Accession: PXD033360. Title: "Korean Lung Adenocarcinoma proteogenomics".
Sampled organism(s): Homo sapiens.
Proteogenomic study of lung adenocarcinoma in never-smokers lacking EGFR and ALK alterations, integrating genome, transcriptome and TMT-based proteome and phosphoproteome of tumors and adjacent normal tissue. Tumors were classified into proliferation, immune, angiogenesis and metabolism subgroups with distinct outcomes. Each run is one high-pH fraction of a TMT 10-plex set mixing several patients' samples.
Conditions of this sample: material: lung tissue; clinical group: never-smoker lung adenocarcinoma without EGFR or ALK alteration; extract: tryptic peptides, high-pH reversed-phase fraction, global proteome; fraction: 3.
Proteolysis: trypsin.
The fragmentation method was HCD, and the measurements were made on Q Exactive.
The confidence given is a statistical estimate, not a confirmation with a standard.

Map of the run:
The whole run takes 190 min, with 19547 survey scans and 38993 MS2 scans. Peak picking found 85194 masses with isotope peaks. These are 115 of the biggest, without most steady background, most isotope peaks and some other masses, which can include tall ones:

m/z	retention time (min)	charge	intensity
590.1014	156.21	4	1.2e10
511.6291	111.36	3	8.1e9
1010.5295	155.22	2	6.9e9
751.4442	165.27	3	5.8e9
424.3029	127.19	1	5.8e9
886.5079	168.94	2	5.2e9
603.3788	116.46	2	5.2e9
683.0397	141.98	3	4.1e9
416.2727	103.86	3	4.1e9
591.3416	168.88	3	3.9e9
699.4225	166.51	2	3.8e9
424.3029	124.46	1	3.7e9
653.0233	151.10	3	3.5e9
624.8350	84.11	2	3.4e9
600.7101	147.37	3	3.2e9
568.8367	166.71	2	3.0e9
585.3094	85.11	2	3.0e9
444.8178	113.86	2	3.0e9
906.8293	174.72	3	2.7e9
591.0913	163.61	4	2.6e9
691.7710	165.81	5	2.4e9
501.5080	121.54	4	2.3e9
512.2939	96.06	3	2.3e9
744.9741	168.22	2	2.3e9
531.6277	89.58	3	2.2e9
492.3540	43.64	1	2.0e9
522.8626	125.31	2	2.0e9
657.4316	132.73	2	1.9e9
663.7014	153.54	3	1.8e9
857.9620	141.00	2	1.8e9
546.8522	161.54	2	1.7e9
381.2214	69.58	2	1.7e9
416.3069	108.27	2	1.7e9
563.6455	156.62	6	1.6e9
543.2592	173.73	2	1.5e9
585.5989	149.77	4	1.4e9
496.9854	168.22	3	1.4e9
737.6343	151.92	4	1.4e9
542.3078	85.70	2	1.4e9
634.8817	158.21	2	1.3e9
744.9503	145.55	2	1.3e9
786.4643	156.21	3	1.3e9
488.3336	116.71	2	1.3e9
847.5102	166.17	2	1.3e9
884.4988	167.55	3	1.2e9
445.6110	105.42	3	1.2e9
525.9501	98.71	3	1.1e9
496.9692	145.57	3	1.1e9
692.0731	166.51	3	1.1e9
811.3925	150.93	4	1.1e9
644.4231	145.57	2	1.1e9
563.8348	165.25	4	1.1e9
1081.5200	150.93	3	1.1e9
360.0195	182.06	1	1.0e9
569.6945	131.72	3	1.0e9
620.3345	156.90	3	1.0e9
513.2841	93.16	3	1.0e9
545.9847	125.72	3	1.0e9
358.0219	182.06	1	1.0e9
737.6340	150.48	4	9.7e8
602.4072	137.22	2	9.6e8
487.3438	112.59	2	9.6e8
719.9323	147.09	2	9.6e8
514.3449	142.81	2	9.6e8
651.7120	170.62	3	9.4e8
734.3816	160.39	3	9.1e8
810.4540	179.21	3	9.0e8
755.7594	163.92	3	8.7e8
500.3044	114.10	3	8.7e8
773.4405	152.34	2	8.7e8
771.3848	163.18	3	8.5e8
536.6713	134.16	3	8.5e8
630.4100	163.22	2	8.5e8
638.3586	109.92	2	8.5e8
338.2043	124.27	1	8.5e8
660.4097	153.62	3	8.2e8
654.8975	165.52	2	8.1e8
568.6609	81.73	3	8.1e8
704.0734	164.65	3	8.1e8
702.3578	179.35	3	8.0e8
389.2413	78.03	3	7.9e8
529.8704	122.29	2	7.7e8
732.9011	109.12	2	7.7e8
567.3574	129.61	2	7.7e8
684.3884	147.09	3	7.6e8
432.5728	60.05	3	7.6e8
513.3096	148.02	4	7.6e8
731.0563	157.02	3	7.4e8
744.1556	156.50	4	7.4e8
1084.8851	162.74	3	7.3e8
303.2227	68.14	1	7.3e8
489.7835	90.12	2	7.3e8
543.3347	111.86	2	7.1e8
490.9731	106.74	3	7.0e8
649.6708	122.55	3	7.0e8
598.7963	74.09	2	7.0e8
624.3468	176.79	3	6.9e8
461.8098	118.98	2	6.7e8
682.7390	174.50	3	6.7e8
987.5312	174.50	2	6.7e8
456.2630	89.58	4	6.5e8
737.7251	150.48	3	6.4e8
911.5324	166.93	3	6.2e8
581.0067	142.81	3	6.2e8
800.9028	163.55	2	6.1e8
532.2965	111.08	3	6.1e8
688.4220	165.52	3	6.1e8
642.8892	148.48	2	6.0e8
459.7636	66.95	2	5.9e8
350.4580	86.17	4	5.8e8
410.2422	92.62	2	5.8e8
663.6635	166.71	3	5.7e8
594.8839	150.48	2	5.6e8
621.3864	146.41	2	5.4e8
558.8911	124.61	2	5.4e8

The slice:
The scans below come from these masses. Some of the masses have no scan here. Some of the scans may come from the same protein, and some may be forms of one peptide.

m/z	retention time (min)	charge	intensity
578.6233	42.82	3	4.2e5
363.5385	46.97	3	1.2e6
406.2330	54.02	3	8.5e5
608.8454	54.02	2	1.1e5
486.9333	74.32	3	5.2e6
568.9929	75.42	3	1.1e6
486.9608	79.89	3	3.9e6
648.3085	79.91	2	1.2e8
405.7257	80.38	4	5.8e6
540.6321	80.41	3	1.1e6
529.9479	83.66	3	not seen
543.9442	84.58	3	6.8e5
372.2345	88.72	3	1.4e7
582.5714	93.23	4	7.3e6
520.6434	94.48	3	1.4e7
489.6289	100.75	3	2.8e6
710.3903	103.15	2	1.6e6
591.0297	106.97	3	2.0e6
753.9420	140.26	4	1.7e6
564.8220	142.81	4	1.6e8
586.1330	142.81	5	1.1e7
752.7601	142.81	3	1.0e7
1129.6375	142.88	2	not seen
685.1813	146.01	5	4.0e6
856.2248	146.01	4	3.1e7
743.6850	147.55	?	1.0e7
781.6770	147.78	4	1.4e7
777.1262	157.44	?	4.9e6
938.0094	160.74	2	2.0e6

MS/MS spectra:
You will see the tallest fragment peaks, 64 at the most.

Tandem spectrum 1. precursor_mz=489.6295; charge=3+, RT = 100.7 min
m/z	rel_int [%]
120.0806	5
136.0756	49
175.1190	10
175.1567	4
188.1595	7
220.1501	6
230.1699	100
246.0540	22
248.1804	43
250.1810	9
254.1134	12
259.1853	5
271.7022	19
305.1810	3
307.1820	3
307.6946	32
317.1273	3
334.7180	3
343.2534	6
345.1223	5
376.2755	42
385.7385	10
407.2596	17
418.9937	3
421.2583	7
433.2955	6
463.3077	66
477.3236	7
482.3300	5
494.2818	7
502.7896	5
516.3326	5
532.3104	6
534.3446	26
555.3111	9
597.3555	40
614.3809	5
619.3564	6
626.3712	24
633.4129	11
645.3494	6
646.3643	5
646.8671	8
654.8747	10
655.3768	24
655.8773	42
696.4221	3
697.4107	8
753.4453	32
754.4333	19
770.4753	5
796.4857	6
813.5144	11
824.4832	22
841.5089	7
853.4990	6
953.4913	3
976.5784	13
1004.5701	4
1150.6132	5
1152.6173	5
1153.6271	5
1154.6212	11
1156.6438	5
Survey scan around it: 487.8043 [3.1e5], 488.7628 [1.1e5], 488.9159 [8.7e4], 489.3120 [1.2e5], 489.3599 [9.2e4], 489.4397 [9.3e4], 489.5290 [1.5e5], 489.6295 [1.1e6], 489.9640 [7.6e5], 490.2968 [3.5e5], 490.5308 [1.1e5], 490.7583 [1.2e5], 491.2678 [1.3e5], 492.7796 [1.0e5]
Ions assigned: [(376.2755, "y1 +K[+229.1629]"), (463.3077, "y2 +S"), (626.3712, "y3 +Y"), (697.4107, "y4 +A"), (754.4333, "y5 +G"), (853.4990, "y6 +V"), (343.2534, "b1 +[+229.1629]-L"), (250.1810, "b2^2+ +R"), (614.3809, "b3 +D"), (307.6946, "b3^2+"), (770.4753, "b5 +VG"), (385.7385, "b5^2+"), (841.5089, "b6 +A"), (421.2583, "b6^2+"), (1004.5701, "b7 +Y"), (502.7896, "b7^2+"), (482.3300, "b2-NH3"), (597.3555, "b3-NH3"), (696.4221, "b4-NH3"), (753.4453, "b5-NH3"), (824.4832, "b6-NH3"), (494.2818, "b7-NH3^2+"), (813.5144, "a6"), (976.5784, "a7"), (136.0756, "Y immonium"), (230.1699, "cleaved tag")]
Call: [+229.1629]-LRDVGAYSK[+229.1629] [secure, 99%]
From: Plectin (PLEC, Q15149)

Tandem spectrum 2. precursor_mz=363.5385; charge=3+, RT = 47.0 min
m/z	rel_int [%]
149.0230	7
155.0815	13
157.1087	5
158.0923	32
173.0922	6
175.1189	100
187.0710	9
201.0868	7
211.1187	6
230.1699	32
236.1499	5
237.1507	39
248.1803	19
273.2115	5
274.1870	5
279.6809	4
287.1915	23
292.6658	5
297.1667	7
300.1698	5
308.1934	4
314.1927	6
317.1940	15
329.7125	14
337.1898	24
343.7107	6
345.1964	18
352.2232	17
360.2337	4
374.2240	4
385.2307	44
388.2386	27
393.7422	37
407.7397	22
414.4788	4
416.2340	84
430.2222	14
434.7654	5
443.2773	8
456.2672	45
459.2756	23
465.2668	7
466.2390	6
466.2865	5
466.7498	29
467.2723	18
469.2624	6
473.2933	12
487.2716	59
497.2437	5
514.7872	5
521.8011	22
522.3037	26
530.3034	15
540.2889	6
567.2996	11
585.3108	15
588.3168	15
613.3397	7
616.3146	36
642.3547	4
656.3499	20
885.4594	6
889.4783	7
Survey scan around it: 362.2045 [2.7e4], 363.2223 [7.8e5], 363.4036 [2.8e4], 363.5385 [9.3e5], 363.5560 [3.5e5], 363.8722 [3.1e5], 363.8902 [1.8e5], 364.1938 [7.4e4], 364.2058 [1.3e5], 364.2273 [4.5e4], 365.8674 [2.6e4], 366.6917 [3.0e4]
Ions assigned: [(175.1189, "y1 +R"), (473.2933, "y4 +AAR"), (237.1507, "y4^2+"), (337.1898, "y6^2+ +AE"), (287.1915, "b1 +[+229.1629]-G"), (416.2340, "b2 +E"), (487.2716, "b3 +A"), (616.3146, "b4 +E"), (157.1087, "y1-H2O"), (158.0923, "y1-NH3"), (314.1927, "y2-NH3"), (385.2307, "y3-NH3"), (456.2672, "y4-NH3"), (585.3108, "y5-NH3"), (292.6658, "y5-H2O^2+"), (656.3499, "y6-NH3"), (469.2624, "b3-H2O"), (388.2386, "a2"), (459.2756, "a3"), (588.3168, "a4"), (173.0922, "internal-EA-CO"), (201.0868, "internal-EA"), (230.1699, "cleaved tag")]
Call: [+229.1629]-GEAEAARR [probable, 95%]
From: Plectin (PLEC, Q15149)

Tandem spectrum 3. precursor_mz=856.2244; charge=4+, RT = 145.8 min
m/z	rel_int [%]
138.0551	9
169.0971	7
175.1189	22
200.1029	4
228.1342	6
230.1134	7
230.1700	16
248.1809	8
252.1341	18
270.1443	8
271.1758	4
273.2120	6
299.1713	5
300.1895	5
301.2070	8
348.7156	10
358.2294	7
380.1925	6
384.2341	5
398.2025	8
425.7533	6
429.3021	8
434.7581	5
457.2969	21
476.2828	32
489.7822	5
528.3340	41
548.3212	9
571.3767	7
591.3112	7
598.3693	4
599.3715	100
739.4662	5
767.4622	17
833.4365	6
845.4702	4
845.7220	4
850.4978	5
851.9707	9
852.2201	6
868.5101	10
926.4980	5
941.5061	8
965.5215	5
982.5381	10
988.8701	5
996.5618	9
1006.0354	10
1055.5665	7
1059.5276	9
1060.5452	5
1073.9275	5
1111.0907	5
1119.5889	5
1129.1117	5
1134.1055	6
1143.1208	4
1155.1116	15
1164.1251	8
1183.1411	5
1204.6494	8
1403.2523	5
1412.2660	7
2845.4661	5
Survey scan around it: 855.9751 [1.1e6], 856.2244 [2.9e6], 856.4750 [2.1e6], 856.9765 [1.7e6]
Ions assigned: [(175.1189, "y1 +R"), (476.2828, "y4 +STL"), (591.3112, "y5 +D"), (833.4365, "y7 +LE"), (1059.5276, "y9 +PE"), (941.5061, "y25^3+"), (988.8701, "y27^3+ +AA"), (301.2070, "b1 +[+229.1629]-A"), (358.2294, "b2 +G"), (457.2969, "b3 +V"), (528.3340, "b4 +A"), (599.3715, "b5 +A"), (767.4622, "b7 +PA"), (868.5101, "b8 +T"), (996.5618, "b9 +Q"), (982.5381, "b26^3+"), (271.1758, "y2-NH3"), (1006.0354, "y17-NH3^2+"), (1055.5665, "y18-NH3^2+"), (1119.5889, "y19-NH3^2+"), (1155.1116, "y20-NH3^2+"), (1204.6494, "y21-NH3^2+"), (1403.2523, "y25-NH3^2+"), (850.4978, "b8-H2O"), (273.2120, "a1"), (429.3021, "a3"), (571.3767, "a5"), (739.4662, "a7"), (169.0971, "internal-AP"), (200.1029, "internal-AQ"), (228.1342, "internal-QV"), (230.1134, "internal-TQ"), (252.1341, "internal-PAT-H2O"), (270.1443, "internal-PAT"), (299.1713, "internal-QVA"), (384.2341, "internal-VQR"), (398.2025, "internal-PATQ"), (230.1700, "cleaved tag")]
Call: [+229.1629]-AGVAAPATQVAQVTLQSVQRRPELEDSTLR via the M+1 peak [favoured, 80%]; or anything else [outside chance, 20%]
From: Plectin (PLEC, Q15149), if the peptide is right

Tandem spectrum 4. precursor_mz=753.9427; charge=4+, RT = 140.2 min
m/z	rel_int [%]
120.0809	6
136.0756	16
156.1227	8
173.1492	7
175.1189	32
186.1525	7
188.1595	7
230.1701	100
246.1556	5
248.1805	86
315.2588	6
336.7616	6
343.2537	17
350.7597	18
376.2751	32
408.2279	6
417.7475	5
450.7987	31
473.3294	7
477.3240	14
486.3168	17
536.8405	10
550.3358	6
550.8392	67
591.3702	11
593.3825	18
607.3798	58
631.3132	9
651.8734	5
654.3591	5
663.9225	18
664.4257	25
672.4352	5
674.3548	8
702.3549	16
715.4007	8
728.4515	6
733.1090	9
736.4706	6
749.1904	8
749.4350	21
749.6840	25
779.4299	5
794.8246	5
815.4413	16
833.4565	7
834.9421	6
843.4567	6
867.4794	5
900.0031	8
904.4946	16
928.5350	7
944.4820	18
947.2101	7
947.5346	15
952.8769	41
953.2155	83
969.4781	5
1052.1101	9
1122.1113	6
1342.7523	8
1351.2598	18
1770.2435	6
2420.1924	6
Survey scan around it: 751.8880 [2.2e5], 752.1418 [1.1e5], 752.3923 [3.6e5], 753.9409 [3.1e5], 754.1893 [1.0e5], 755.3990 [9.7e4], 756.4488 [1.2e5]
Ions assigned: [(175.1189, "y1 +R"), (246.1556, "y2 +A"), (631.3132, "y5 +QEQ"), (702.3549, "y6 +A"), (815.4413, "y7 +L"), (944.4820, "y8 +E"), (715.4007, "y10^2+ +QK[+229.1629]"), (779.4299, "y11^2+ +Q"), (843.4567, "y12^2+ +Q"), (900.0031, "y13^2+ +L"), (343.2537, "b1 +[+229.1629]-L"), (350.7597, "b2^2+ +K[+229.1629]"), (450.7987, "b4^2+ +AE"), (486.3168, "b5^2+ +A"), (550.8392, "b6^2+ +E"), (607.3798, "b7^2+ +L"), (663.9225, "b8^2+ +L"), (733.1090, "b13^3+"), (834.9421, "y12-NH3^2+"), (947.5346, "y14-H2O^2+"), (315.2588, "a1"), (749.1904, "precursor-H2O^4+"), (749.4350, "precursor-NH3^4+"), (728.4515, "internal-QK[+229.1629]EL"), (230.1701, "cleaved tag"), (664.4257, "b8^2+ isotope"), (749.6840, "precursor-NH3^4+ isotope")]
Call: [+229.1629]-LK[+229.1629]AEAELLQQQK[+229.1629]ELAQEQAR via the M+1 peak [secure, 99%]
From: Plectin (PLEC, Q15149)

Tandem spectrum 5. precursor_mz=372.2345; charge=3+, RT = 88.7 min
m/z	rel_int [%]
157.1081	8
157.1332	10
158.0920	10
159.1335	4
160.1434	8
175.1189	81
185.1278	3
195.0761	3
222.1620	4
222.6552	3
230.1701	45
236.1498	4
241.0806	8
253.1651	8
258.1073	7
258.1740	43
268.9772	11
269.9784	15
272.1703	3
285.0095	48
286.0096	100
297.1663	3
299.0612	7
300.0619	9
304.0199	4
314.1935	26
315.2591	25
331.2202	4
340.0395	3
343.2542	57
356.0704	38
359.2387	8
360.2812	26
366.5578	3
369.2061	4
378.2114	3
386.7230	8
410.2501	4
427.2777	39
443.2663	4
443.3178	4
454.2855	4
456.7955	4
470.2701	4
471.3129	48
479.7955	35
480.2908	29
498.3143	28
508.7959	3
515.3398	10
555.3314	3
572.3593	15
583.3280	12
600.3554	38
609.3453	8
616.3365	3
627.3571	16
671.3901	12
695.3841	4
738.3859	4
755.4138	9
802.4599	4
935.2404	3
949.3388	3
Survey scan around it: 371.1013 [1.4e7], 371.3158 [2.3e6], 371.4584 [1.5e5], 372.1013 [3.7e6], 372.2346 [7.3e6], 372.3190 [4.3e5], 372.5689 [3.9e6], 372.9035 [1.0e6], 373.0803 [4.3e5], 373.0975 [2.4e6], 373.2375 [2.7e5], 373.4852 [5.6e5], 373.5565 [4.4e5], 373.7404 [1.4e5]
Ions assigned: [(175.1189, "y1 +R"), (331.2202, "y2 +R"), (222.6552, "y3^2+ +L"), (515.3398, "y4 +A"), (258.1740, "y4^2+"), (386.7230, "y6^2+ +QE"), (343.2542, "b1 +[+229.1629]-L"), (471.3129, "b2 +Q"), (600.3554, "b3 +E"), (671.3901, "b4 +A"), (157.1081, "y1-H2O"), (158.0920, "y1-NH3"), (314.1935, "y2-NH3"), (427.2777, "y3-NH3"), (498.3143, "y4-NH3"), (627.3571, "y5-NH3"), (755.4138, "y6-NH3"), (378.2114, "y6-NH3^2+"), (454.2855, "b2-NH3"), (583.3280, "b3-NH3"), (315.2591, "a1"), (443.3178, "a2"), (572.3593, "a3"), (366.5578, "precursor-NH3^3+"), (157.1332, "internal-AL-CO"), (185.1278, "internal-AL"), (258.1073, "internal-QE"), (470.2701, "internal-EALR"), (230.1701, "cleaved tag")]
Call: [+229.1629]-LQEALRR [probable, 95%]; or [+229.1629]-LQEAIRR [outside chance, 5%]
I/L variants: identical fragment masses.
From: Plectin (PLEC, Q15149) (or a close relative)

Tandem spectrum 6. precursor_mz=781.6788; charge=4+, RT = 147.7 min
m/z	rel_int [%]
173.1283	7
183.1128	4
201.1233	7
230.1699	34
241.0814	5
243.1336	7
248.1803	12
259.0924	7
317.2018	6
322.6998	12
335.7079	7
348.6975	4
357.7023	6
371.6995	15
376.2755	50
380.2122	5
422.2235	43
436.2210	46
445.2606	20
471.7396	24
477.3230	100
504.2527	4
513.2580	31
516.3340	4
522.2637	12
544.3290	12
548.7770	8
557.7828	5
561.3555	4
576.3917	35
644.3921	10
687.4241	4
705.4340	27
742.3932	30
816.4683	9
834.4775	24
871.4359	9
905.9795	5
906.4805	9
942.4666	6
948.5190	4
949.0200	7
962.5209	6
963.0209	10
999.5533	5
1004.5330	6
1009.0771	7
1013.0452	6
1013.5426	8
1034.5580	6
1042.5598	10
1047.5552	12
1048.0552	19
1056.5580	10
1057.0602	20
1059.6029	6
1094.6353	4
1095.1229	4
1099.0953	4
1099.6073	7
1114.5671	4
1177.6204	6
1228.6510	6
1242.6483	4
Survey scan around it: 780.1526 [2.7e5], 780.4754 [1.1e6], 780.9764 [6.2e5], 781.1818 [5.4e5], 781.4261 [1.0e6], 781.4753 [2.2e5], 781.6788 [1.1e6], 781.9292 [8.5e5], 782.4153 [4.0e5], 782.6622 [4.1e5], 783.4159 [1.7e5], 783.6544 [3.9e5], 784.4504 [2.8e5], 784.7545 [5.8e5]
Ions assigned: [(376.2755, "y1 +K[+229.1629]"), (477.3230, "y2 +T"), (576.3917, "y3 +V"), (705.4340, "y4 +E"), (834.4775, "y5 +E"), (317.2018, "b1 +[+229.1629]-S"), (445.2606, "b2 +Q"), (544.3290, "b3 +V"), (687.4241, "y4-H2O"), (816.4683, "y5-H2O"), (742.3932, "b5-CH4SO"), (871.4359, "b6-CH4SO"), (942.4666, "b7-CH4SO"), (516.3340, "a3"), (230.1699, "cleaved tag")]
Call: [+229.1629]-SQVM[+15.9949]DEATALQLREGLTSIEEVTK[+229.1629] via the M+1 peak [probable, 85%]; or [+229.1629]-SQVM[+15.9949]DEATALQ[+0.9840]LREGLTSIEEVTK[+229.1629] [outside chance, 5%]
Either deamidation, or the instrument picked a heavier isotope.
From: Plectin (PLEC, Q15149)

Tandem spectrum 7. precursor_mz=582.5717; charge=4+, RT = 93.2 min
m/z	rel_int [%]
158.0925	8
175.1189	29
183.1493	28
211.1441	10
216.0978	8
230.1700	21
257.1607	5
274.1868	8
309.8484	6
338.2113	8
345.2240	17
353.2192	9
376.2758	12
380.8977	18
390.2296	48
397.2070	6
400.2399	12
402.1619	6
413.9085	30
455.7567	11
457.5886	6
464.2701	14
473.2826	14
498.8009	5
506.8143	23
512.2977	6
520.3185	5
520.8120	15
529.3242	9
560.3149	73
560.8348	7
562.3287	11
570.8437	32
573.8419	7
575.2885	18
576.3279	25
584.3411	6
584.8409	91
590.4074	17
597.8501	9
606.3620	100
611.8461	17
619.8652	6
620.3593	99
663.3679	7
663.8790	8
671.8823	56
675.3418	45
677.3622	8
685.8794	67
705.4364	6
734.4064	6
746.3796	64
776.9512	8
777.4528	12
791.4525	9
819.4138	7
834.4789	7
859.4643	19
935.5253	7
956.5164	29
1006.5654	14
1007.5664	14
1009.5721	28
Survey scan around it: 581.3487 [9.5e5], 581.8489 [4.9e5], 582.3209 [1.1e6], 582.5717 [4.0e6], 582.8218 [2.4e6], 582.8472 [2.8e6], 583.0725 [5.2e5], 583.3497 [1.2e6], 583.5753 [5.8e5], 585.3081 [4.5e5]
Ions assigned: [(175.1189, "y1 +R"), (274.1868, "y2 +V"), (345.2240, "y3 +A"), (473.2826, "y4 +Q"), (560.3149, "y5 +S"), (675.3418, "y6 +D"), (746.3796, "y7 +A"), (859.4643, "y8 +L"), (956.5164, "y9 +P"), (400.2399, "b4^2+"), (464.2701, "b5^2+ +Q"), (309.8484, "b5^3+"), (520.8120, "b6^2+ +I"), (584.8409, "b7^2+ +Q"), (390.2296, "b7^3+"), (620.3593, "b8^2+ +A"), (413.9085, "b8^3+"), (685.8794, "b9^2+ +M"), (457.5886, "b9^3+"), (734.4064, "b10^2+ +P"), (158.0925, "y1-NH3"), (257.1607, "y2-NH3"), (455.7567, "b5-NH3^2+"), (512.2977, "b6-NH3^2+"), (576.3279, "b7-NH3^2+"), (611.8461, "b8-NH3^2+"), (677.3622, "b9-NH3^2+"), (183.1493, "internal-PL-CO"), (211.1441, "internal-PL"), (216.0978, "internal-SQ"), (397.2070, "internal-PLAD"), (402.1619, "internal-ADSQ"), (230.1700, "cleaved tag")]
Call: [+229.1629]-RRQEQIQAMPLADSQAVR via the M+1 peak [secure, 99%]
From: Plectin (PLEC, Q15149)

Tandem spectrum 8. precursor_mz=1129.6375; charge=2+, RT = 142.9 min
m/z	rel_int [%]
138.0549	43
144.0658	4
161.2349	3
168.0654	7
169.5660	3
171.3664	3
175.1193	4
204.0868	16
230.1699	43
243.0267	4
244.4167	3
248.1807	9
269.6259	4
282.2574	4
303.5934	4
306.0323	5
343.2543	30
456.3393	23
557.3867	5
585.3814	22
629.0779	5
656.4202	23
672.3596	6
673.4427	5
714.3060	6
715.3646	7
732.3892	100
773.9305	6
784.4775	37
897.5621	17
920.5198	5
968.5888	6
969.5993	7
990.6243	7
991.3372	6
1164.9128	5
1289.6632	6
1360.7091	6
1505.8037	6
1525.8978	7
Ions assigned: [(175.1193, "y1 +R"), (732.3892, "y6"), (343.2543, "b1 +[+229.1629]-L"), (456.3393, "b2 +L"), (585.3814, "b3 +E"), (656.4202, "b4 +A"), (784.4775, "b5 +Q"), (897.5621, "b6 +I"), (715.3646, "y6-NH3"), (557.3867, "a3"), (230.1699, "cleaved tag")]
Call: [+229.1629]-LLEAQIATGGIIDPVHSHR via the M+2 peak [secure, 99%]
From: Plectin (PLEC, Q15149) (or a close relative)

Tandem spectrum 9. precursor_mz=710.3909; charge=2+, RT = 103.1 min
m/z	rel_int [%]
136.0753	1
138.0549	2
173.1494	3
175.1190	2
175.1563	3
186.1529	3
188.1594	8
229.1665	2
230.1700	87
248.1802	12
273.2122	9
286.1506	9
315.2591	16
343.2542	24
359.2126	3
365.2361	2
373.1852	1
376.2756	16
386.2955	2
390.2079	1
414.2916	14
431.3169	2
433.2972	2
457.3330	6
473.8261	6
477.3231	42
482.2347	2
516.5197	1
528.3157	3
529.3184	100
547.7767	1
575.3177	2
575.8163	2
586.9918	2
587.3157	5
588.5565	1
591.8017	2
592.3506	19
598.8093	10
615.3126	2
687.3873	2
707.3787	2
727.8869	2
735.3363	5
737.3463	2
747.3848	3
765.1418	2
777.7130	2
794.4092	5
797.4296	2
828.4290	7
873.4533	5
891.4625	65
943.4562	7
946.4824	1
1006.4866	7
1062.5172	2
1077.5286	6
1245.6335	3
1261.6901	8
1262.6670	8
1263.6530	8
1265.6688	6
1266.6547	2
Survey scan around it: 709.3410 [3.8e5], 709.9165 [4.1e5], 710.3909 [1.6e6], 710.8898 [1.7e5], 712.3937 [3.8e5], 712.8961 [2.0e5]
Ions assigned: [(376.2756, "y1 +K[+229.1629]"), (477.3231, "y2 +T"), (592.3506, "y3 +D"), (707.3787, "y4 +D"), (794.4092, "y5 +S"), (891.4625, "y6 +P"), (1006.4866, "y7 +D"), (1077.5286, "y8 +A"), (343.2542, "b1 +[+229.1629]-L"), (414.2916, "b2 +A"), (529.3184, "b3 +D"), (828.4290, "b6 +PSD"), (943.4562, "b7 +D"), (575.3177, "y3-NH3"), (873.4533, "y6-H2O"), (315.2591, "a1"), (386.2955, "a2"), (230.1700, "cleaved tag")]
Call: [+229.1629]-LADPSDDTK[+229.1629] [secure, 99%]
From: Plectin (PLEC, Q15149) (or a close relative)

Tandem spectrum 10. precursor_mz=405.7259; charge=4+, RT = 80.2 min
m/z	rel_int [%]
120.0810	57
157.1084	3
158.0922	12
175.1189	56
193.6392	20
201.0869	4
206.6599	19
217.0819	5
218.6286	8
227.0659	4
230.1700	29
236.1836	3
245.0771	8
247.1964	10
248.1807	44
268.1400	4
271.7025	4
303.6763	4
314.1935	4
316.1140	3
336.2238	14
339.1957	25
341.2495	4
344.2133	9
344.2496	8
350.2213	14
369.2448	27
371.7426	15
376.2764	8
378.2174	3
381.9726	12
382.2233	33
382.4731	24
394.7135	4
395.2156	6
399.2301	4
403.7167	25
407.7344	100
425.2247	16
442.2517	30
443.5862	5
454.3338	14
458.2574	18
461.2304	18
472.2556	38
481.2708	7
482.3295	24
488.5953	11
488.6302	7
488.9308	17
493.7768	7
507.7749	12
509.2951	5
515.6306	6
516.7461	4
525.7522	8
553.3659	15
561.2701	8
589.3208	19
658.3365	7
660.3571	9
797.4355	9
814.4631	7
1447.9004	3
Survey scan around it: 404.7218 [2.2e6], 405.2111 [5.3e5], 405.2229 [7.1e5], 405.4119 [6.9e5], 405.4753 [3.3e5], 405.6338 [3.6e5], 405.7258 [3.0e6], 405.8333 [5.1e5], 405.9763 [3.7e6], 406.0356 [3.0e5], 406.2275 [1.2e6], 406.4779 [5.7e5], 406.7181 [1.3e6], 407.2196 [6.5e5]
Ions assigned: [(175.1189, "y1 +R"), (303.6763, "y4^2+ +FQR"), (339.1957, "y5^2+ +A"), (403.7167, "y6^2+ +E"), (461.2304, "y7^2+ +D"), (525.7522, "y8^2+ +E"), (561.2701, "y9^2+ +A"), (193.6392, "b1^2+ +[+229.1629]-R"), (350.2213, "b4^2+ +LAE"), (814.4631, "b5 +D"), (407.7344, "b5^2+"), (472.2556, "b6^2+ +E"), (507.7749, "b7^2+ +A"), (157.1084, "y1-H2O"), (158.0922, "y1-NH3"), (314.1935, "y2-NH3"), (442.2517, "y3-NH3"), (589.3208, "y4-NH3"), (660.3571, "y5-NH3"), (394.7135, "y6-H2O^2+"), (516.7461, "y8-H2O^2+"), (482.3295, "b2-NH3"), (553.3659, "b3-NH3"), (797.4355, "b5-NH3"), (201.0869, "internal-AE"), (217.0819, "internal-ED-CO"), (227.0659, "internal-ED-H2O"), (245.0771, "internal-ED"), (316.1140, "internal-AED"), (120.0810, "F immonium"), (230.1700, "cleaved tag")]
Call: [+229.1629]-RLAEDEAFQRR [secure, 99%]
From: Plectin (PLEC, Q15149)

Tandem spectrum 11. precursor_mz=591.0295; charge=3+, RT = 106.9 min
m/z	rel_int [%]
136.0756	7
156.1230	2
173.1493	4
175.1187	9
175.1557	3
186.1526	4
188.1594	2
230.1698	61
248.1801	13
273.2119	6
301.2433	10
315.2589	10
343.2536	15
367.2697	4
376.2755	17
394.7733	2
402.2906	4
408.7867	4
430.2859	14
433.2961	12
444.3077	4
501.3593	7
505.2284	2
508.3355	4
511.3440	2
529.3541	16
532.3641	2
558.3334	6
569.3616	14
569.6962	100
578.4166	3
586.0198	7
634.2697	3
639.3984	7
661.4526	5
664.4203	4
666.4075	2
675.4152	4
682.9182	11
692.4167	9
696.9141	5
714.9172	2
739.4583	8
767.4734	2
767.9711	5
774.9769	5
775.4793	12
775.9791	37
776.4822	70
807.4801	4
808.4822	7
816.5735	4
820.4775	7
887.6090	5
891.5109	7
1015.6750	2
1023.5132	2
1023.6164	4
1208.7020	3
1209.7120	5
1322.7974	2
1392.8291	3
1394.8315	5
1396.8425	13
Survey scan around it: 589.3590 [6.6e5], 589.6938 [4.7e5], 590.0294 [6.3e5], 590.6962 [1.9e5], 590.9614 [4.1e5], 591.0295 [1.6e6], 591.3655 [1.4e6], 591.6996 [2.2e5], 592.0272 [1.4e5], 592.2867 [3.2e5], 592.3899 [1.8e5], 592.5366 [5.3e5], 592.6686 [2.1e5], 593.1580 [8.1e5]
Ions assigned: [(376.2755, "y1 +K[+229.1629]"), (367.2697, "y2^2+ +K[+229.1629]"), (714.9172, "y8^2+"), (343.2536, "b1 +[+229.1629]-L"), (430.2859, "b2 +S"), (529.3541, "b3 +V"), (692.4167, "b4 +Y"), (820.4775, "b5 +Q"), (891.5109, "b6 +A"), (816.5735, "y3-CH4SO"), (887.6090, "y4-CH4SO"), (682.9182, "y8-CH4SO^2+"), (511.3440, "b3-H2O"), (315.2589, "a1"), (402.2906, "a2"), (501.3593, "a3"), (664.4203, "a4"), (569.6962, "precursor-CH4SO^3+"), (136.0756, "Y immonium"), (230.1698, "cleaved tag")]
Call: [+229.1629]-LSVYQAM[+15.9949]K[+229.1629]K[+229.1629] [secure, 99%]
From: Plectin (PLEC, Q15149)

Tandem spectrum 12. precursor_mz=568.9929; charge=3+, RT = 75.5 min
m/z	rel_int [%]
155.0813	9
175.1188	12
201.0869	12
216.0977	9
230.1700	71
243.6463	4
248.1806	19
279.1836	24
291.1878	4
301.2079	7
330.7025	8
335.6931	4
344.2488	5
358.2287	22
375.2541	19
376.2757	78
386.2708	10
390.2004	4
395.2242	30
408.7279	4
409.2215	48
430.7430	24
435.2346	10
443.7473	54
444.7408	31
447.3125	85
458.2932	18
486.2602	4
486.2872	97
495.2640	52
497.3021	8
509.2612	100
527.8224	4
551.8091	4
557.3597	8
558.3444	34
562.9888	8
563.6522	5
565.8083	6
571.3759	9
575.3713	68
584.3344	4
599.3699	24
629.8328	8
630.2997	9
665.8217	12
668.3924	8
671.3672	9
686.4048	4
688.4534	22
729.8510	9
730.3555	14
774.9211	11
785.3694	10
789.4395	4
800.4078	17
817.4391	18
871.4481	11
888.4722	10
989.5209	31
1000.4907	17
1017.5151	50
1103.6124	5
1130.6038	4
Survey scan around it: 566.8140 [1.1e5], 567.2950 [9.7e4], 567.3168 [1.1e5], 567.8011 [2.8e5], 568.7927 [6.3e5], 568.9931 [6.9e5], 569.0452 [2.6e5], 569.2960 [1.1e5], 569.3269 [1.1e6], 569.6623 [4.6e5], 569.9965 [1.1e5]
Ions assigned: [(376.2757, "y1 +K[+229.1629]"), (447.3125, "y2 +A"), (575.3713, "y3 +Q"), (688.4534, "y4 +I"), (386.2708, "b1 +[+229.1629]-R"), (817.4391, "b5"), (409.2215, "b5^2+"), (888.4722, "b6 +A"), (444.7408, "b6^2+"), (1017.5151, "b7 +E"), (509.2612, "b7^2+"), (1130.6038, "b8 +I"), (565.8083, "b8^2+"), (629.8328, "b9^2+ +Q"), (557.3597, "y3-H2O"), (558.3444, "y3-NH3"), (497.3021, "b2-NH3"), (584.3344, "b3-NH3"), (671.3672, "b4-NH3"), (335.6931, "b4-H2O^2+"), (800.4078, "b5-NH3"), (871.4481, "b6-NH3"), (1000.4907, "b7-NH3"), (789.4395, "a5"), (989.5209, "a7"), (562.9888, "precursor-H2O^3+"), (201.0869, "internal-EA"), (216.0977, "internal-QS"), (230.1700, "cleaved tag")]
Call: [+229.1629]-RQSSEAEIQAK[+229.1629] [secure, 99%]
From: Plectin (PLEC, Q15149)

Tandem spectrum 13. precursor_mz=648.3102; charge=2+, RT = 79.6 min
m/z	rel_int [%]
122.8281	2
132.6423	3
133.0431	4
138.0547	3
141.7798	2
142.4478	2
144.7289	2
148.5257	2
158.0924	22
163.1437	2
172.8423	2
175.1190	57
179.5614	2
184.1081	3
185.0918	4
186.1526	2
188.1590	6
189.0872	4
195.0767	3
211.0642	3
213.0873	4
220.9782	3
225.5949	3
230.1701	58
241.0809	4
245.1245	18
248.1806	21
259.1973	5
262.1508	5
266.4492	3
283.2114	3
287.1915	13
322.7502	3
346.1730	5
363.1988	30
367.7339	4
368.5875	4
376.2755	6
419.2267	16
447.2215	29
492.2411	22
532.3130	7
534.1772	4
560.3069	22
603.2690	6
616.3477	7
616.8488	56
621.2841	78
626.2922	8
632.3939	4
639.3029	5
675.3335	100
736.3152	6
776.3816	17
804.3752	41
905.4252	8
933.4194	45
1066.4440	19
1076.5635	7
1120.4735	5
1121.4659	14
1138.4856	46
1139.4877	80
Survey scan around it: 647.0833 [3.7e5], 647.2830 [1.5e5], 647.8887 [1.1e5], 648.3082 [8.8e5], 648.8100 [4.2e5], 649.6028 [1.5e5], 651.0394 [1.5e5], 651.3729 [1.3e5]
Ions assigned: [(175.1190, "y1 +R"), (262.1508, "y2 +S"), (363.1988, "y3 +T"), (492.2411, "y4 +E"), (621.2841, "y5 +E"), (736.3152, "y6 +D"), (287.1915, "b1 +[+229.1629]-G"), (447.2215, "b2 +C[+57.0215]"), (560.3069, "b3 +L"), (675.3335, "b4 +D"), (804.3752, "b5 +E"), (933.4194, "b6 +E"), (158.0924, "y1-NH3"), (245.1245, "y2-NH3"), (346.1730, "y3-NH3"), (603.2690, "y5-H2O"), (259.1973, "a1"), (419.2267, "a2"), (532.3130, "a3"), (776.3816, "a5"), (905.4252, "a6"), (639.3029, "precursor-H2O^2+"), (189.0872, "internal-TS"), (133.0431, "C(cam) immonium"), (230.1701, "cleaved tag")]
Call: [+229.1629]-GC[+57.0215]LDEETSR [secure, 99%]
From: Plectin (PLEC, Q15149)

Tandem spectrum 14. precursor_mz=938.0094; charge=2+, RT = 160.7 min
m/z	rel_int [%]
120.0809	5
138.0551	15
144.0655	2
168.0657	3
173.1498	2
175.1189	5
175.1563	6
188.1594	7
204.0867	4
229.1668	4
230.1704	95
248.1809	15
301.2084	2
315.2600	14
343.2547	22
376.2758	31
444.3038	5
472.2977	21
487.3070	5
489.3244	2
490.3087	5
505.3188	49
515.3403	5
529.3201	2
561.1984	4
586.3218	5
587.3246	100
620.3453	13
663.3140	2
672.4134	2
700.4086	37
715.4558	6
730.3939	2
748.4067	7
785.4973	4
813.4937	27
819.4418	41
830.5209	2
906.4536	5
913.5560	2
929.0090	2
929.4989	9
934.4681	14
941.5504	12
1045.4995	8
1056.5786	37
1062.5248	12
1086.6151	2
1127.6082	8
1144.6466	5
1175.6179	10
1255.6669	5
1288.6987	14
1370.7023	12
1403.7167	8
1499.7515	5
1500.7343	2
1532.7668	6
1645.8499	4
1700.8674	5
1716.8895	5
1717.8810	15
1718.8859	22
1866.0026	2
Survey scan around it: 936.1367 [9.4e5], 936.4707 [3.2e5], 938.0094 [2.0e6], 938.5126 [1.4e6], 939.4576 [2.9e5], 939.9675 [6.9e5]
Ions assigned: [(376.2758, "y1 +K[+229.1629]"), (505.3188, "y2 +E"), (620.3453, "y3 +D"), (748.4067, "y4 +Q"), (819.4418, "y5 +A"), (934.4681, "y6 +D"), (1062.5248, "y7 +Q"), (1175.6179, "y8 +L"), (1288.6987, "y9 +L"), (1403.7167, "y10 +D"), (1532.7668, "y11 +E"), (343.2547, "b1 +[+229.1629]-L"), (472.2977, "b2 +E"), (587.3246, "b3 +D"), (700.4086, "b4 +L"), (813.4937, "b5 +L"), (941.5504, "b6 +Q"), (1056.5786, "b7 +D"), (1127.6082, "b8 +A"), (1255.6669, "b9 +Q"), (1370.7023, "b10 +D"), (1499.7515, "b11 +E"), (487.3070, "y2-H2O"), (730.3939, "y4-H2O"), (1045.4995, "y7-NH3"), (315.2600, "a1"), (444.3038, "a2"), (672.4134, "a4"), (785.4973, "a5"), (913.5560, "a6"), (929.0090, "precursor-H2O^2+"), (929.4989, "precursor-NH3^2+"), (230.1704, "cleaved tag")]
Call: [+229.1629]-LEDLLQDAQDEK[+229.1629] [secure, 99%]
From: Plectin (PLEC, Q15149)

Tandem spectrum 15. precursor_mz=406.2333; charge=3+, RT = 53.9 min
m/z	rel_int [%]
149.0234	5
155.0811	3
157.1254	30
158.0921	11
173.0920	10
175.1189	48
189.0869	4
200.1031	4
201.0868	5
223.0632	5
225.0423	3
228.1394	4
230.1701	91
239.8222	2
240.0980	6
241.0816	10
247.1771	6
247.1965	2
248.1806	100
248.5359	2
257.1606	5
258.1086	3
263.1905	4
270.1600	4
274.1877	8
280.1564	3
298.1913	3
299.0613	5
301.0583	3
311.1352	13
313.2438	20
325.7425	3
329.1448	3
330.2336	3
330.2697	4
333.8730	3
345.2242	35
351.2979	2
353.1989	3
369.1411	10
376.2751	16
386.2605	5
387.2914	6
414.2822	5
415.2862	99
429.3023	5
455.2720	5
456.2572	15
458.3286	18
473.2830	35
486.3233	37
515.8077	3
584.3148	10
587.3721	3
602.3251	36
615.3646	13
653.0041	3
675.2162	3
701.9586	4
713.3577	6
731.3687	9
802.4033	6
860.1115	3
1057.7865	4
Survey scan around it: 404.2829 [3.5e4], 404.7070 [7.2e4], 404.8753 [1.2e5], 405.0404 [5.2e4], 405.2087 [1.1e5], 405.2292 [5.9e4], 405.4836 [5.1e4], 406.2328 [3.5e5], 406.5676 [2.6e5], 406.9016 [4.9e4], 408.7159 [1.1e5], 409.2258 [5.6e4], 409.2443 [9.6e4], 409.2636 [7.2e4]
Ions assigned: [(175.1189, "y1 +R"), (274.1877, "y2 +V"), (345.2242, "y3 +A"), (473.2830, "y4 +Q"), (602.3251, "y5 +E"), (731.3687, "y6 +E"), (802.4033, "y7 +A"), (415.2862, "b2 +GK[+229.1629]"), (486.3233, "b3 +A"), (615.3646, "b4 +E"), (158.0921, "y1-NH3"), (257.1606, "y2-NH3"), (455.2720, "y4-H2O"), (456.2572, "y4-NH3"), (584.3148, "y5-H2O"), (713.3577, "y6-H2O"), (387.2914, "a2"), (458.3286, "a3"), (587.3721, "a4"), (173.0920, "internal-AE-CO"), (200.1031, "internal-QA"), (201.0868, "internal-AE"), (240.0980, "internal-EQ-H2O"), (258.1086, "internal-EQ"), (311.1352, "internal-EQA-H2O"), (329.1448, "internal-EQA"), (429.3023, "internal-K[+229.1629]A"), (230.1701, "cleaved tag")]
Call: GK[+229.1629]AEEQAVR [secure, 99%]
From: Plectin (PLEC, Q15149)

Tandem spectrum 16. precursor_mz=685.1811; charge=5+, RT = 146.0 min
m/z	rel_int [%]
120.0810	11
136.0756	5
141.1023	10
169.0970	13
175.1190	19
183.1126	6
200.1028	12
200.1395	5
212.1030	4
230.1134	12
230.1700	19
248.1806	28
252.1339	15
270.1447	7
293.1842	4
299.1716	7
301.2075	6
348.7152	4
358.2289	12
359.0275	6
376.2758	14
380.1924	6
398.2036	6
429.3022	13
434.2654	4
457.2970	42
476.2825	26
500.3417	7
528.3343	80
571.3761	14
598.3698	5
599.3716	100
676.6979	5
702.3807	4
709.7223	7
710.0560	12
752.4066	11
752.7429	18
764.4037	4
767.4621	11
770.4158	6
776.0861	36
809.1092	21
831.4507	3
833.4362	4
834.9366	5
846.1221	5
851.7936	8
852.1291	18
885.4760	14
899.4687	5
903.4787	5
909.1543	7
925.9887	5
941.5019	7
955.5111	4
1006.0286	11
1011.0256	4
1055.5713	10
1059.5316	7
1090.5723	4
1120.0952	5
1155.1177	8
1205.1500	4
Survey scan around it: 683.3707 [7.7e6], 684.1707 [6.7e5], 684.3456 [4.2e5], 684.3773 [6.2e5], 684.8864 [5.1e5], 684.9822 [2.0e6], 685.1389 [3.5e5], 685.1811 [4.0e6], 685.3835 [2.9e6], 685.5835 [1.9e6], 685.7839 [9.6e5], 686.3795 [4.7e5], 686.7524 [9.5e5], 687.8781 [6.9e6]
Ions assigned: [(175.1190, "y1 +R"), (476.2825, "y4 +STL"), (833.4362, "y7 +LED"), (1059.5316, "y9 +PE"), (676.6979, "y17^3+"), (709.7223, "y18^3+ +V"), (752.4066, "y19^3+ +Q"), (776.0861, "y20^3+ +A"), (809.1092, "y21^3+ +V"), (851.7936, "y22^3+ +Q"), (885.4760, "y23^3+ +T"), (909.1543, "y24^3+ +A"), (941.5019, "y25^3+ +P"), (301.2075, "b1 +[+229.1629]-A"), (358.2289, "b2 +G"), (457.2970, "b3 +V"), (528.3343, "b4 +A"), (599.3716, "b5 +A"), (767.4621, "b7 +PA"), (834.9366, "y14-NH3^2+"), (955.5111, "y16-NH3^2+"), (1006.0286, "y17-NH3^2+"), (1055.5713, "y18-NH3^2+"), (1155.1177, "y20-NH3^2+"), (429.3022, "a3"), (500.3417, "a4"), (571.3761, "a5"), (141.1023, "internal-AP-CO"), (169.0970, "internal-AP"), (200.1028, "internal-AQ"), (212.1030, "internal-TQ-H2O"), (230.1134, "internal-TQ"), (252.1339, "internal-PAT-H2O"), (270.1447, "internal-PAT"), (299.1716, "internal-QVA"), (398.2036, "internal-PATQ"), (230.1700, "cleaved tag"), (710.0560, "y18^3+ isotope"), (752.7429, "y19^3+ isotope"), (852.1291, "y22^3+ isotope")]
Call: [+229.1629]-AGVAAPATQVAQVTLQSVQRRPELEDSTLR via the M+1 peak [probable, 95%]
From: Plectin (PLEC, Q15149)

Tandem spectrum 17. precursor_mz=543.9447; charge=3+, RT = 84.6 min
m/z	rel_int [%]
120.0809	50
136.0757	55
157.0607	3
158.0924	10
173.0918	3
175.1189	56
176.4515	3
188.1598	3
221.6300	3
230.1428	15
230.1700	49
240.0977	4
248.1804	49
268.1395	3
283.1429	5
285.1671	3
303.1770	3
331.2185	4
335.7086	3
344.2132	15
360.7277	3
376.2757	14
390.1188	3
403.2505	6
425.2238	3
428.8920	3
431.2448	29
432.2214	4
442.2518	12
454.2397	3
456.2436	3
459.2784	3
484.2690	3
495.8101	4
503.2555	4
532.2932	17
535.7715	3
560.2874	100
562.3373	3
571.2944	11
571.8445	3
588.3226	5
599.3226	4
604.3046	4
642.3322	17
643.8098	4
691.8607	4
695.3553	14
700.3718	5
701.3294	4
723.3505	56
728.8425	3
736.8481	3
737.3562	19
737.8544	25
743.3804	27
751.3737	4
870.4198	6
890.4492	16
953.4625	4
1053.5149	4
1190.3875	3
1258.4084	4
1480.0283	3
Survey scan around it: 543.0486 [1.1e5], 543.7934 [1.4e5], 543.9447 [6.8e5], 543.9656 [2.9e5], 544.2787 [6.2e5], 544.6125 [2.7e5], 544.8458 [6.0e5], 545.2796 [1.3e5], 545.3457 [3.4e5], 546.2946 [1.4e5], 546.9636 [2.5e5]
Ions assigned: [(175.1189, "y1 +R"), (331.2185, "y2 +R"), (459.2784, "y3 +Q"), (230.1428, "y3^2+"), (588.3226, "y4 +E"), (454.2397, "y7^2+ +FTA"), (535.7715, "y8^2+ +Y"), (643.8098, "y10^2+ +SE"), (344.2132, "b1 +[+229.1629]-N"), (431.2448, "b2 +S"), (560.2874, "b3 +E"), (723.3505, "b4 +Y"), (870.4198, "b5 +F"), (158.0924, "y1-NH3"), (442.2518, "y3-NH3"), (221.6300, "y3-NH3^2+"), (571.2944, "y4-NH3"), (642.3322, "y5-NH3"), (743.3804, "y6-NH3"), (890.4492, "y7-NH3"), (1053.5149, "y8-NH3"), (953.4625, "b6-H2O"), (403.2505, "a2"), (532.2932, "a3"), (695.3553, "a4"), (173.0918, "internal-TA"), (285.1671, "internal-QR"), (120.0809, "F immonium"), (136.0757, "Y immonium"), (230.1700, "cleaved tag")]
Call: [+229.1629]-NSEYFTAEQRR [secure, 99%]
From: Plectin (PLEC, Q15149)

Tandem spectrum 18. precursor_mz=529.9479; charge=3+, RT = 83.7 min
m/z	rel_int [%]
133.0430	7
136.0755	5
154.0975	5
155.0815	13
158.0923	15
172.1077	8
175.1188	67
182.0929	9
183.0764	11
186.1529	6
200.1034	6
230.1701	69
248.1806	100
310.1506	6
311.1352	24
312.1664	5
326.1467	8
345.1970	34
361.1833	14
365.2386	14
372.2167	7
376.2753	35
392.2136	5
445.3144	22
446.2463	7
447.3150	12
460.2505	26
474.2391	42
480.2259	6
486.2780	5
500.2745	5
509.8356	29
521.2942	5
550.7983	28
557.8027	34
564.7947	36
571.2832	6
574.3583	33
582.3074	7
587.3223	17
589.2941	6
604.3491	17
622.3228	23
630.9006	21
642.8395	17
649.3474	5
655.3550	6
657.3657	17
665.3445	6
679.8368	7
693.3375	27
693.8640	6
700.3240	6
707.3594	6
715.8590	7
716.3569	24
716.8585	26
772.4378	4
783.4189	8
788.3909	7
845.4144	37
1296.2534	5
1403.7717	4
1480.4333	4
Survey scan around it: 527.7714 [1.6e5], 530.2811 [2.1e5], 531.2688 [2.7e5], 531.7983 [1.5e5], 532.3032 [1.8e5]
Ions assigned: [(175.1188, "y1 +R"), (361.1833, "y3 +GE"), (460.2505, "y4 +V"), (589.2941, "y5 +E"), (788.3909, "y7 +AQ"), (845.4144, "y8 +G"), (557.8027, "y10^2+ +LR"), (622.3228, "y11^2+ +E"), (345.1970, "b1 +[+229.1629]-D"), (474.2391, "b2 +E"), (587.3223, "b3 +L"), (372.2167, "b4^2+ +R"), (500.2745, "b7^2+ +GAQ"), (564.7947, "b8^2+ +E"), (642.8395, "b10^2+ +VG"), (707.3594, "b11^2+ +E"), (158.0923, "y1-NH3"), (571.2832, "y5-H2O"), (700.3240, "y6-NH3"), (783.4189, "b5-NH3"), (392.2136, "b5-NH3^2+"), (446.2463, "a2"), (230.1701, "cleaved tag")]
Call: [+229.1629]-DELRGAQEVGER [secure, 99%]
From: Plectin (PLEC, Q15149)

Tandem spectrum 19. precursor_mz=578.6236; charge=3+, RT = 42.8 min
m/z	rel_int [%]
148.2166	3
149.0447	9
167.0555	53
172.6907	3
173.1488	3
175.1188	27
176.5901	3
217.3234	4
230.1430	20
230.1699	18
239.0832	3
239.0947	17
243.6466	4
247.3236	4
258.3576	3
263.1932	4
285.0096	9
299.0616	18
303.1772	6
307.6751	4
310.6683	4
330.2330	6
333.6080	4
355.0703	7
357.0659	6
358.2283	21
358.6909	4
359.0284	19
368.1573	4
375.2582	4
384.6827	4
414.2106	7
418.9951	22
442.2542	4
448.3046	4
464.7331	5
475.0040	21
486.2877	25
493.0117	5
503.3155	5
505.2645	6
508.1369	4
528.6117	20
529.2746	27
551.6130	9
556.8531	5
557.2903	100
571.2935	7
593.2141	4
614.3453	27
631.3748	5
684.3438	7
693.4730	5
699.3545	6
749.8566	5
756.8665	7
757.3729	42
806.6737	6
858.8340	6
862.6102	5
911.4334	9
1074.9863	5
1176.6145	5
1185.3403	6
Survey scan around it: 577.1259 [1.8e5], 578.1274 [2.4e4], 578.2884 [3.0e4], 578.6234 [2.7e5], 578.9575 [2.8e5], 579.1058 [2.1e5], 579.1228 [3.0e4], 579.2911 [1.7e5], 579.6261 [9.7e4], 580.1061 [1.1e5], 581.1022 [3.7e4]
Ions assigned: [(175.1188, "y1 +R"), (303.1772, "y2 +Q"), (230.1430, "y3^2+ +R"), (358.6909, "y5^2+ +QE"), (358.2283, "b1 +[+229.1629]-Q"), (486.2877, "b2 +Q"), (614.3453, "b3 +Q"), (442.2542, "y3-NH3"), (571.2935, "y4-NH3"), (699.3545, "y5-NH3"), (414.2106, "y6-H2O^2+"), (330.2330, "a1"), (557.2903, "precursor-CH4SO^3+"), (230.1699, "cleaved tag")]
Call: [+229.1629]-QQQQM[+15.9949]EQERQR [secure, 99%]
From: Plectin (PLEC, Q15149)

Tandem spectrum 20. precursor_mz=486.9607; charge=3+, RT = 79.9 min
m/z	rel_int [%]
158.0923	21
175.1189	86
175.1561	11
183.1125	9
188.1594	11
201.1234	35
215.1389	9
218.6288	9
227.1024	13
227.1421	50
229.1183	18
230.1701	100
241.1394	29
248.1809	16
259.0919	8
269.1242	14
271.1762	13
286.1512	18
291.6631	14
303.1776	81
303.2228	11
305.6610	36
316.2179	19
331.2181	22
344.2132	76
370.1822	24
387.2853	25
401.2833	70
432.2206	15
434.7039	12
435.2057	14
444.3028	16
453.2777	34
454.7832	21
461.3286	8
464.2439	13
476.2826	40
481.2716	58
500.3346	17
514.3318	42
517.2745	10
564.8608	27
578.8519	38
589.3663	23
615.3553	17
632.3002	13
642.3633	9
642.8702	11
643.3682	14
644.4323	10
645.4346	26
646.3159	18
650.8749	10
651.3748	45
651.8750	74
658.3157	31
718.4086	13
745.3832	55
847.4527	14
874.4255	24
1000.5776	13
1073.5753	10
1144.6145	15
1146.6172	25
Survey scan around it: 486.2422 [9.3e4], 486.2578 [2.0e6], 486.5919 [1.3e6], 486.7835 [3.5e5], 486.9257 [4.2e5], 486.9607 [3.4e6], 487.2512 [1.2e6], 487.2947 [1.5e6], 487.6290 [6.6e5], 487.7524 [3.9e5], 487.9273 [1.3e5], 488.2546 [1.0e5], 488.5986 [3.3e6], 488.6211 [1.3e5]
Ions assigned: [(175.1189, "y1 +R"), (303.1776, "y2 +Q"), (432.2206, "y3 +E"), (658.3157, "y5 +PE"), (331.2181, "b1 +[+229.1629]-T"), (444.3028, "b2 +L"), (401.2833, "b3^2+ +K[+229.1629]"), (514.3318, "b5^2+ +PE"), (578.8519, "b6^2+ +E"), (158.0923, "y1-NH3"), (286.1512, "y2-NH3"), (303.2228, "a1"), (230.1701, "cleaved tag")]
Call: [+229.1629]-TLK[+229.1629]PEEQR [secure, 99%]
From: Plectin (PLEC, Q15149)
Another precursor seems to contribute: [+229.1629]-NHEEEISTLR, 3+, precursor 486.26. Ions: y4 476.2826, b2 481.2716, y5 589.3663, y6 718.4086, y7 847.4527

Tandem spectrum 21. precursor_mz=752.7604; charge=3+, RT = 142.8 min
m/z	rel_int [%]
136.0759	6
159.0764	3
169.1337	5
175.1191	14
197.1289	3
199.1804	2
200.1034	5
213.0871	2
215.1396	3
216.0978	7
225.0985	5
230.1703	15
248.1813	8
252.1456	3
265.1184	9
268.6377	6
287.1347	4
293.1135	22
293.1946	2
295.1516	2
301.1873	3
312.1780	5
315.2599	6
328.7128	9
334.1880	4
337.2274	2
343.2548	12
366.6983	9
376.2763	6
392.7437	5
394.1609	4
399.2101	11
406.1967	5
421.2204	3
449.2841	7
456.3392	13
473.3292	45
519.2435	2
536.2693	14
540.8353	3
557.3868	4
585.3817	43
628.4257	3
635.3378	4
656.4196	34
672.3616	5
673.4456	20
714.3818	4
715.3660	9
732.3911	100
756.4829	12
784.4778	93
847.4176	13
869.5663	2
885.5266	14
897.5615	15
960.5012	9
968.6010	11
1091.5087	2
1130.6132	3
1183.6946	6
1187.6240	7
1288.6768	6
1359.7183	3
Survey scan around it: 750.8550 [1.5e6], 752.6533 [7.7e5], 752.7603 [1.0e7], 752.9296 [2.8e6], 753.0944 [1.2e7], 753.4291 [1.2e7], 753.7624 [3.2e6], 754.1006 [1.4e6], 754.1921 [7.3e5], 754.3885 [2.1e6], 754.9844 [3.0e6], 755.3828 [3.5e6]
Ions assigned: [(175.1191, "y1 +R"), (312.1780, "y2 +H"), (399.2101, "y3 +S"), (536.2693, "y4 +H"), (268.6377, "y4^2+"), (635.3378, "y5 +V"), (732.3911, "y6 +P"), (366.6983, "y6^2+"), (847.4176, "y7 +D"), (960.5012, "y8 +I"), (1130.6132, "y10 +GI"), (1187.6240, "y11 +G"), (1288.6768, "y12 +T"), (1359.7183, "y13 +A"), (343.2548, "b1 +[+229.1629]-L"), (456.3392, "b2 +L"), (585.3817, "b3 +E"), (656.4196, "b4 +A"), (784.4778, "b5 +Q"), (897.5615, "b6 +I"), (968.6010, "b7 +A"), (1183.6946, "b10 +TGG"), (295.1516, "y2-NH3"), (519.2435, "y4-NH3"), (714.3818, "y6-H2O"), (715.3660, "y6-NH3"), (315.2599, "a1"), (557.3868, "a3"), (628.4257, "a4"), (756.4829, "a5"), (869.5663, "a6"), (159.0764, "internal-TG"), (169.1337, "internal-PV-CO"), (197.1289, "internal-PV"), (200.1034, "internal-AQ"), (213.0871, "internal-DP"), (216.0978, "internal-TGG"), (225.0985, "internal-HS"), (287.1347, "internal-ATGG"), (334.1880, "internal-PVH"), (421.2204, "internal-PVHS"), (230.1703, "cleaved tag")]
Call: [+229.1629]-LLEAQIATGGIIDPVHSHR [secure, 99%]
From: Plectin (PLEC, Q15149) (or a close relative)

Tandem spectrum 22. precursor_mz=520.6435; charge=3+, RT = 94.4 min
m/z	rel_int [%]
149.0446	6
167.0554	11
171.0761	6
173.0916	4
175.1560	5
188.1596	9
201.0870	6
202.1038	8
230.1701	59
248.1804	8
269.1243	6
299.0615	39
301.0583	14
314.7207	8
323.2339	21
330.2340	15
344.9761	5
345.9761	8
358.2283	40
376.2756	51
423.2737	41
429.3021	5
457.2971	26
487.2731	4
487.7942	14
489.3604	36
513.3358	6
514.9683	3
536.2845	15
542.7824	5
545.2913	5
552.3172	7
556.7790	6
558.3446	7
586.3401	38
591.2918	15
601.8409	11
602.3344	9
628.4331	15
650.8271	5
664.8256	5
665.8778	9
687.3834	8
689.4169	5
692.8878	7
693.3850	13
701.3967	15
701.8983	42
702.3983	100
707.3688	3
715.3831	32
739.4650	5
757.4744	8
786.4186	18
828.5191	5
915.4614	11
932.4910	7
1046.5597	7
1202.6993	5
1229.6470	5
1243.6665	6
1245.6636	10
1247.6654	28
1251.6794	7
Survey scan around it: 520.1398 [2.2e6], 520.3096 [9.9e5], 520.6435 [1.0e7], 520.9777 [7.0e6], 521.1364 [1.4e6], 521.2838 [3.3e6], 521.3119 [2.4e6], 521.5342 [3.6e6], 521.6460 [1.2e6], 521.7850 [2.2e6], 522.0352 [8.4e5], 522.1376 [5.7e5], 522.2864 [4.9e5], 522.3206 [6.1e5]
Ions assigned: [(376.2756, "y1 +K[+229.1629]"), (489.3604, "y2 +L"), (323.2339, "y3^2+ +R"), (423.2737, "y5^2+ +AE"), (487.7942, "y6^2+ +E"), (552.3172, "y7^2+ +E"), (1202.6993, "y8 +V"), (358.2283, "b1 +[+229.1629]-Q"), (457.2971, "b2 +V"), (586.3401, "b3 +E"), (715.3831, "b4 +E"), (786.4186, "b5 +A"), (915.4614, "b6 +E"), (536.2845, "b7^2+ +R"), (628.4331, "y3-NH3"), (314.7207, "y3-NH3^2+"), (757.4744, "y4-NH3"), (828.5191, "y5-NH3"), (330.2340, "a1"), (429.3021, "a2"), (558.3446, "a3"), (687.3834, "a4"), (514.9683, "precursor-NH3^3+"), (173.0916, "internal-EA-CO"), (201.0870, "internal-EA"), (230.1701, "cleaved tag")]
Call: [+229.1629]-QVEEAERLK[+229.1629] [secure, 99%]
From: Plectin (PLEC, Q15149)

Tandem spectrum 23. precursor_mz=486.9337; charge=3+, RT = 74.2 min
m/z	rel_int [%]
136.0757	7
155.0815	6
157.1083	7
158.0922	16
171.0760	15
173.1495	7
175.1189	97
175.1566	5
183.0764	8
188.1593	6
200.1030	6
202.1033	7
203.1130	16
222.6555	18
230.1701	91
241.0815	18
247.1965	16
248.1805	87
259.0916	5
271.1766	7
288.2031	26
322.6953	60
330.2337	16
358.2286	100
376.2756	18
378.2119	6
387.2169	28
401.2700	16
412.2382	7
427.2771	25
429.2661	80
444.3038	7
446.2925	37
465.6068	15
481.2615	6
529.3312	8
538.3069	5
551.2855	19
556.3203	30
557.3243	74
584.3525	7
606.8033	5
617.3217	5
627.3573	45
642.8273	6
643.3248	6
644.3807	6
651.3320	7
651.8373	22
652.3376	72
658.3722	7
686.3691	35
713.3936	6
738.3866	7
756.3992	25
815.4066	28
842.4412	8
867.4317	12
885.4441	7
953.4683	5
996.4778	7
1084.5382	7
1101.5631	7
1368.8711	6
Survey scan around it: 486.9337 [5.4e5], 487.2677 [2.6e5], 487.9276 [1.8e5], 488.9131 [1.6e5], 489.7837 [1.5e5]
Ions assigned: [(175.1189, "y1 +R"), (288.2031, "y2 +L"), (444.3038, "y3 +R"), (222.6555, "y3^2+"), (644.3807, "y5 +AE"), (322.6953, "y5^2+"), (387.2169, "y6^2+ +E"), (1101.5631, "y9 +AQE"), (551.2855, "y9^2+"), (358.2286, "b1 +[+229.1629]-Q"), (429.2661, "b2 +A"), (557.3243, "b3 +Q"), (686.3691, "b4 +E"), (815.4066, "b5 +E"), (157.1083, "y1-H2O"), (158.0922, "y1-NH3"), (271.1766, "y2-NH3"), (427.2771, "y3-NH3"), (556.3203, "y4-NH3"), (627.3573, "y5-NH3"), (756.3992, "y6-NH3"), (378.2119, "y6-H2O^2+"), (885.4441, "y7-NH3"), (1084.5382, "y9-NH3"), (412.2382, "b2-NH3"), (330.2337, "a1"), (401.2700, "a2"), (529.3312, "a3"), (658.3722, "a4"), (481.2615, "precursor-NH3^3+"), (200.1030, "internal-AQ"), (241.0815, "internal-EE-H2O"), (259.0916, "internal-EE"), (230.1701, "cleaved tag")]
Call: [+229.1629]-QAQEEAERLR [secure, 99%]
From: Plectin (PLEC, Q15149)

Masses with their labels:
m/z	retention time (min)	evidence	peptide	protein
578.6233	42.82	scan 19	[+229.1629]-QQQQM[+15.9949]EQERQR	PLEC
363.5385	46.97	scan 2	[+229.1629]-GEAEAARR	PLEC
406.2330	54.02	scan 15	GK[+229.1629]AEEQAVR	PLEC
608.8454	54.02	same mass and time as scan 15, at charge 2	GK[+229.1629]AEEQAVR	PLEC
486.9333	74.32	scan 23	[+229.1629]-QAQEEAERLR	PLEC
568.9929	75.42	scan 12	[+229.1629]-RQSSEAEIQAK[+229.1629]	PLEC
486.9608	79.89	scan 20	[+229.1629]-TLK[+229.1629]PEEQR	PLEC
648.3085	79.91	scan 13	[+229.1629]-GC[+57.0215]LDEETSR	PLEC
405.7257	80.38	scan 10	[+229.1629]-RLAEDEAFQRR	PLEC
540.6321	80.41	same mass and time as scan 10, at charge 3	[+229.1629]-RLAEDEAFQRR	PLEC
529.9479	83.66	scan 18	[+229.1629]-DELRGAQEVGER	PLEC
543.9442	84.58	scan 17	[+229.1629]-NSEYFTAEQRR	PLEC
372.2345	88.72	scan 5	[+229.1629]-LQEALRR	PLEC (or a close relative)
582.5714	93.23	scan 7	[+229.1629]-RRQEQIQAMPLADSQAVR via the M+1 peak	PLEC
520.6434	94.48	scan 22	[+229.1629]-QVEEAERLK[+229.1629]	PLEC
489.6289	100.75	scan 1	[+229.1629]-LRDVGAYSK[+229.1629]	PLEC
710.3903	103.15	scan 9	[+229.1629]-LADPSDDTK[+229.1629]	PLEC (or a close relative)
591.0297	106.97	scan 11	[+229.1629]-LSVYQAM[+15.9949]K[+229.1629]K[+229.1629]	PLEC
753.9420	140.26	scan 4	[+229.1629]-LK[+229.1629]AEAELLQQQK[+229.1629]ELAQEQAR via the M+1 peak	PLEC
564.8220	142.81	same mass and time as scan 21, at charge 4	[+229.1629]-LLEAQIATGGIIDPVHSHR	PLEC (or a close relative)
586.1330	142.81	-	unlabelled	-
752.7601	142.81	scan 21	[+229.1629]-LLEAQIATGGIIDPVHSHR	PLEC (or a close relative)
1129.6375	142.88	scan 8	[+229.1629]-LLEAQIATGGIIDPVHSHR via the M+2 peak	PLEC (or a close relative)
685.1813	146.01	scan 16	[+229.1629]-AGVAAPATQVAQVTLQSVQRRPELEDSTLR via the M+1 peak	PLEC
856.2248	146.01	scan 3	[+229.1629]-AGVAAPATQVAQVTLQSVQRRPELEDSTLR via the M+1 peak (uncertain)	PLEC, if the peptide is right
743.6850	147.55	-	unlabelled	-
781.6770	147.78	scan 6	[+229.1629]-SQVM[+15.9949]DEATALQLREGLTSIEEVTK[+229.1629] via the M+1 peak	PLEC
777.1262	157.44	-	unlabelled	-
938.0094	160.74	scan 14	[+229.1629]-LEDLLQDAQDEK[+229.1629]	PLEC

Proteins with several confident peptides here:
- Scans 1, 2, 4, 5, 6, 7, 8, 9, 10, 11, 12, 13, 14, 15, 16, 17, 18, 19, 20, 21, 22 and 23: 21 peptides of Plectin (PLEC, Q15149). These scans cover residues 631-660, 878-884, 897-908, 1053-1060, 1288-1299, 1365-1382, 1563-1573, 1628-1637, 1814-1822, 2005-2015, 2218-2225, 2247-2255, 2462-2481, 2674-2684, 2980-2988, 3066-3076, 3298-3306, 3601-3619, 4037-4060, 4084-4092 and 4562-4570 of its 4684 residues. 3 of the peptides could also come from a close relative. Scan 3 may belong here too.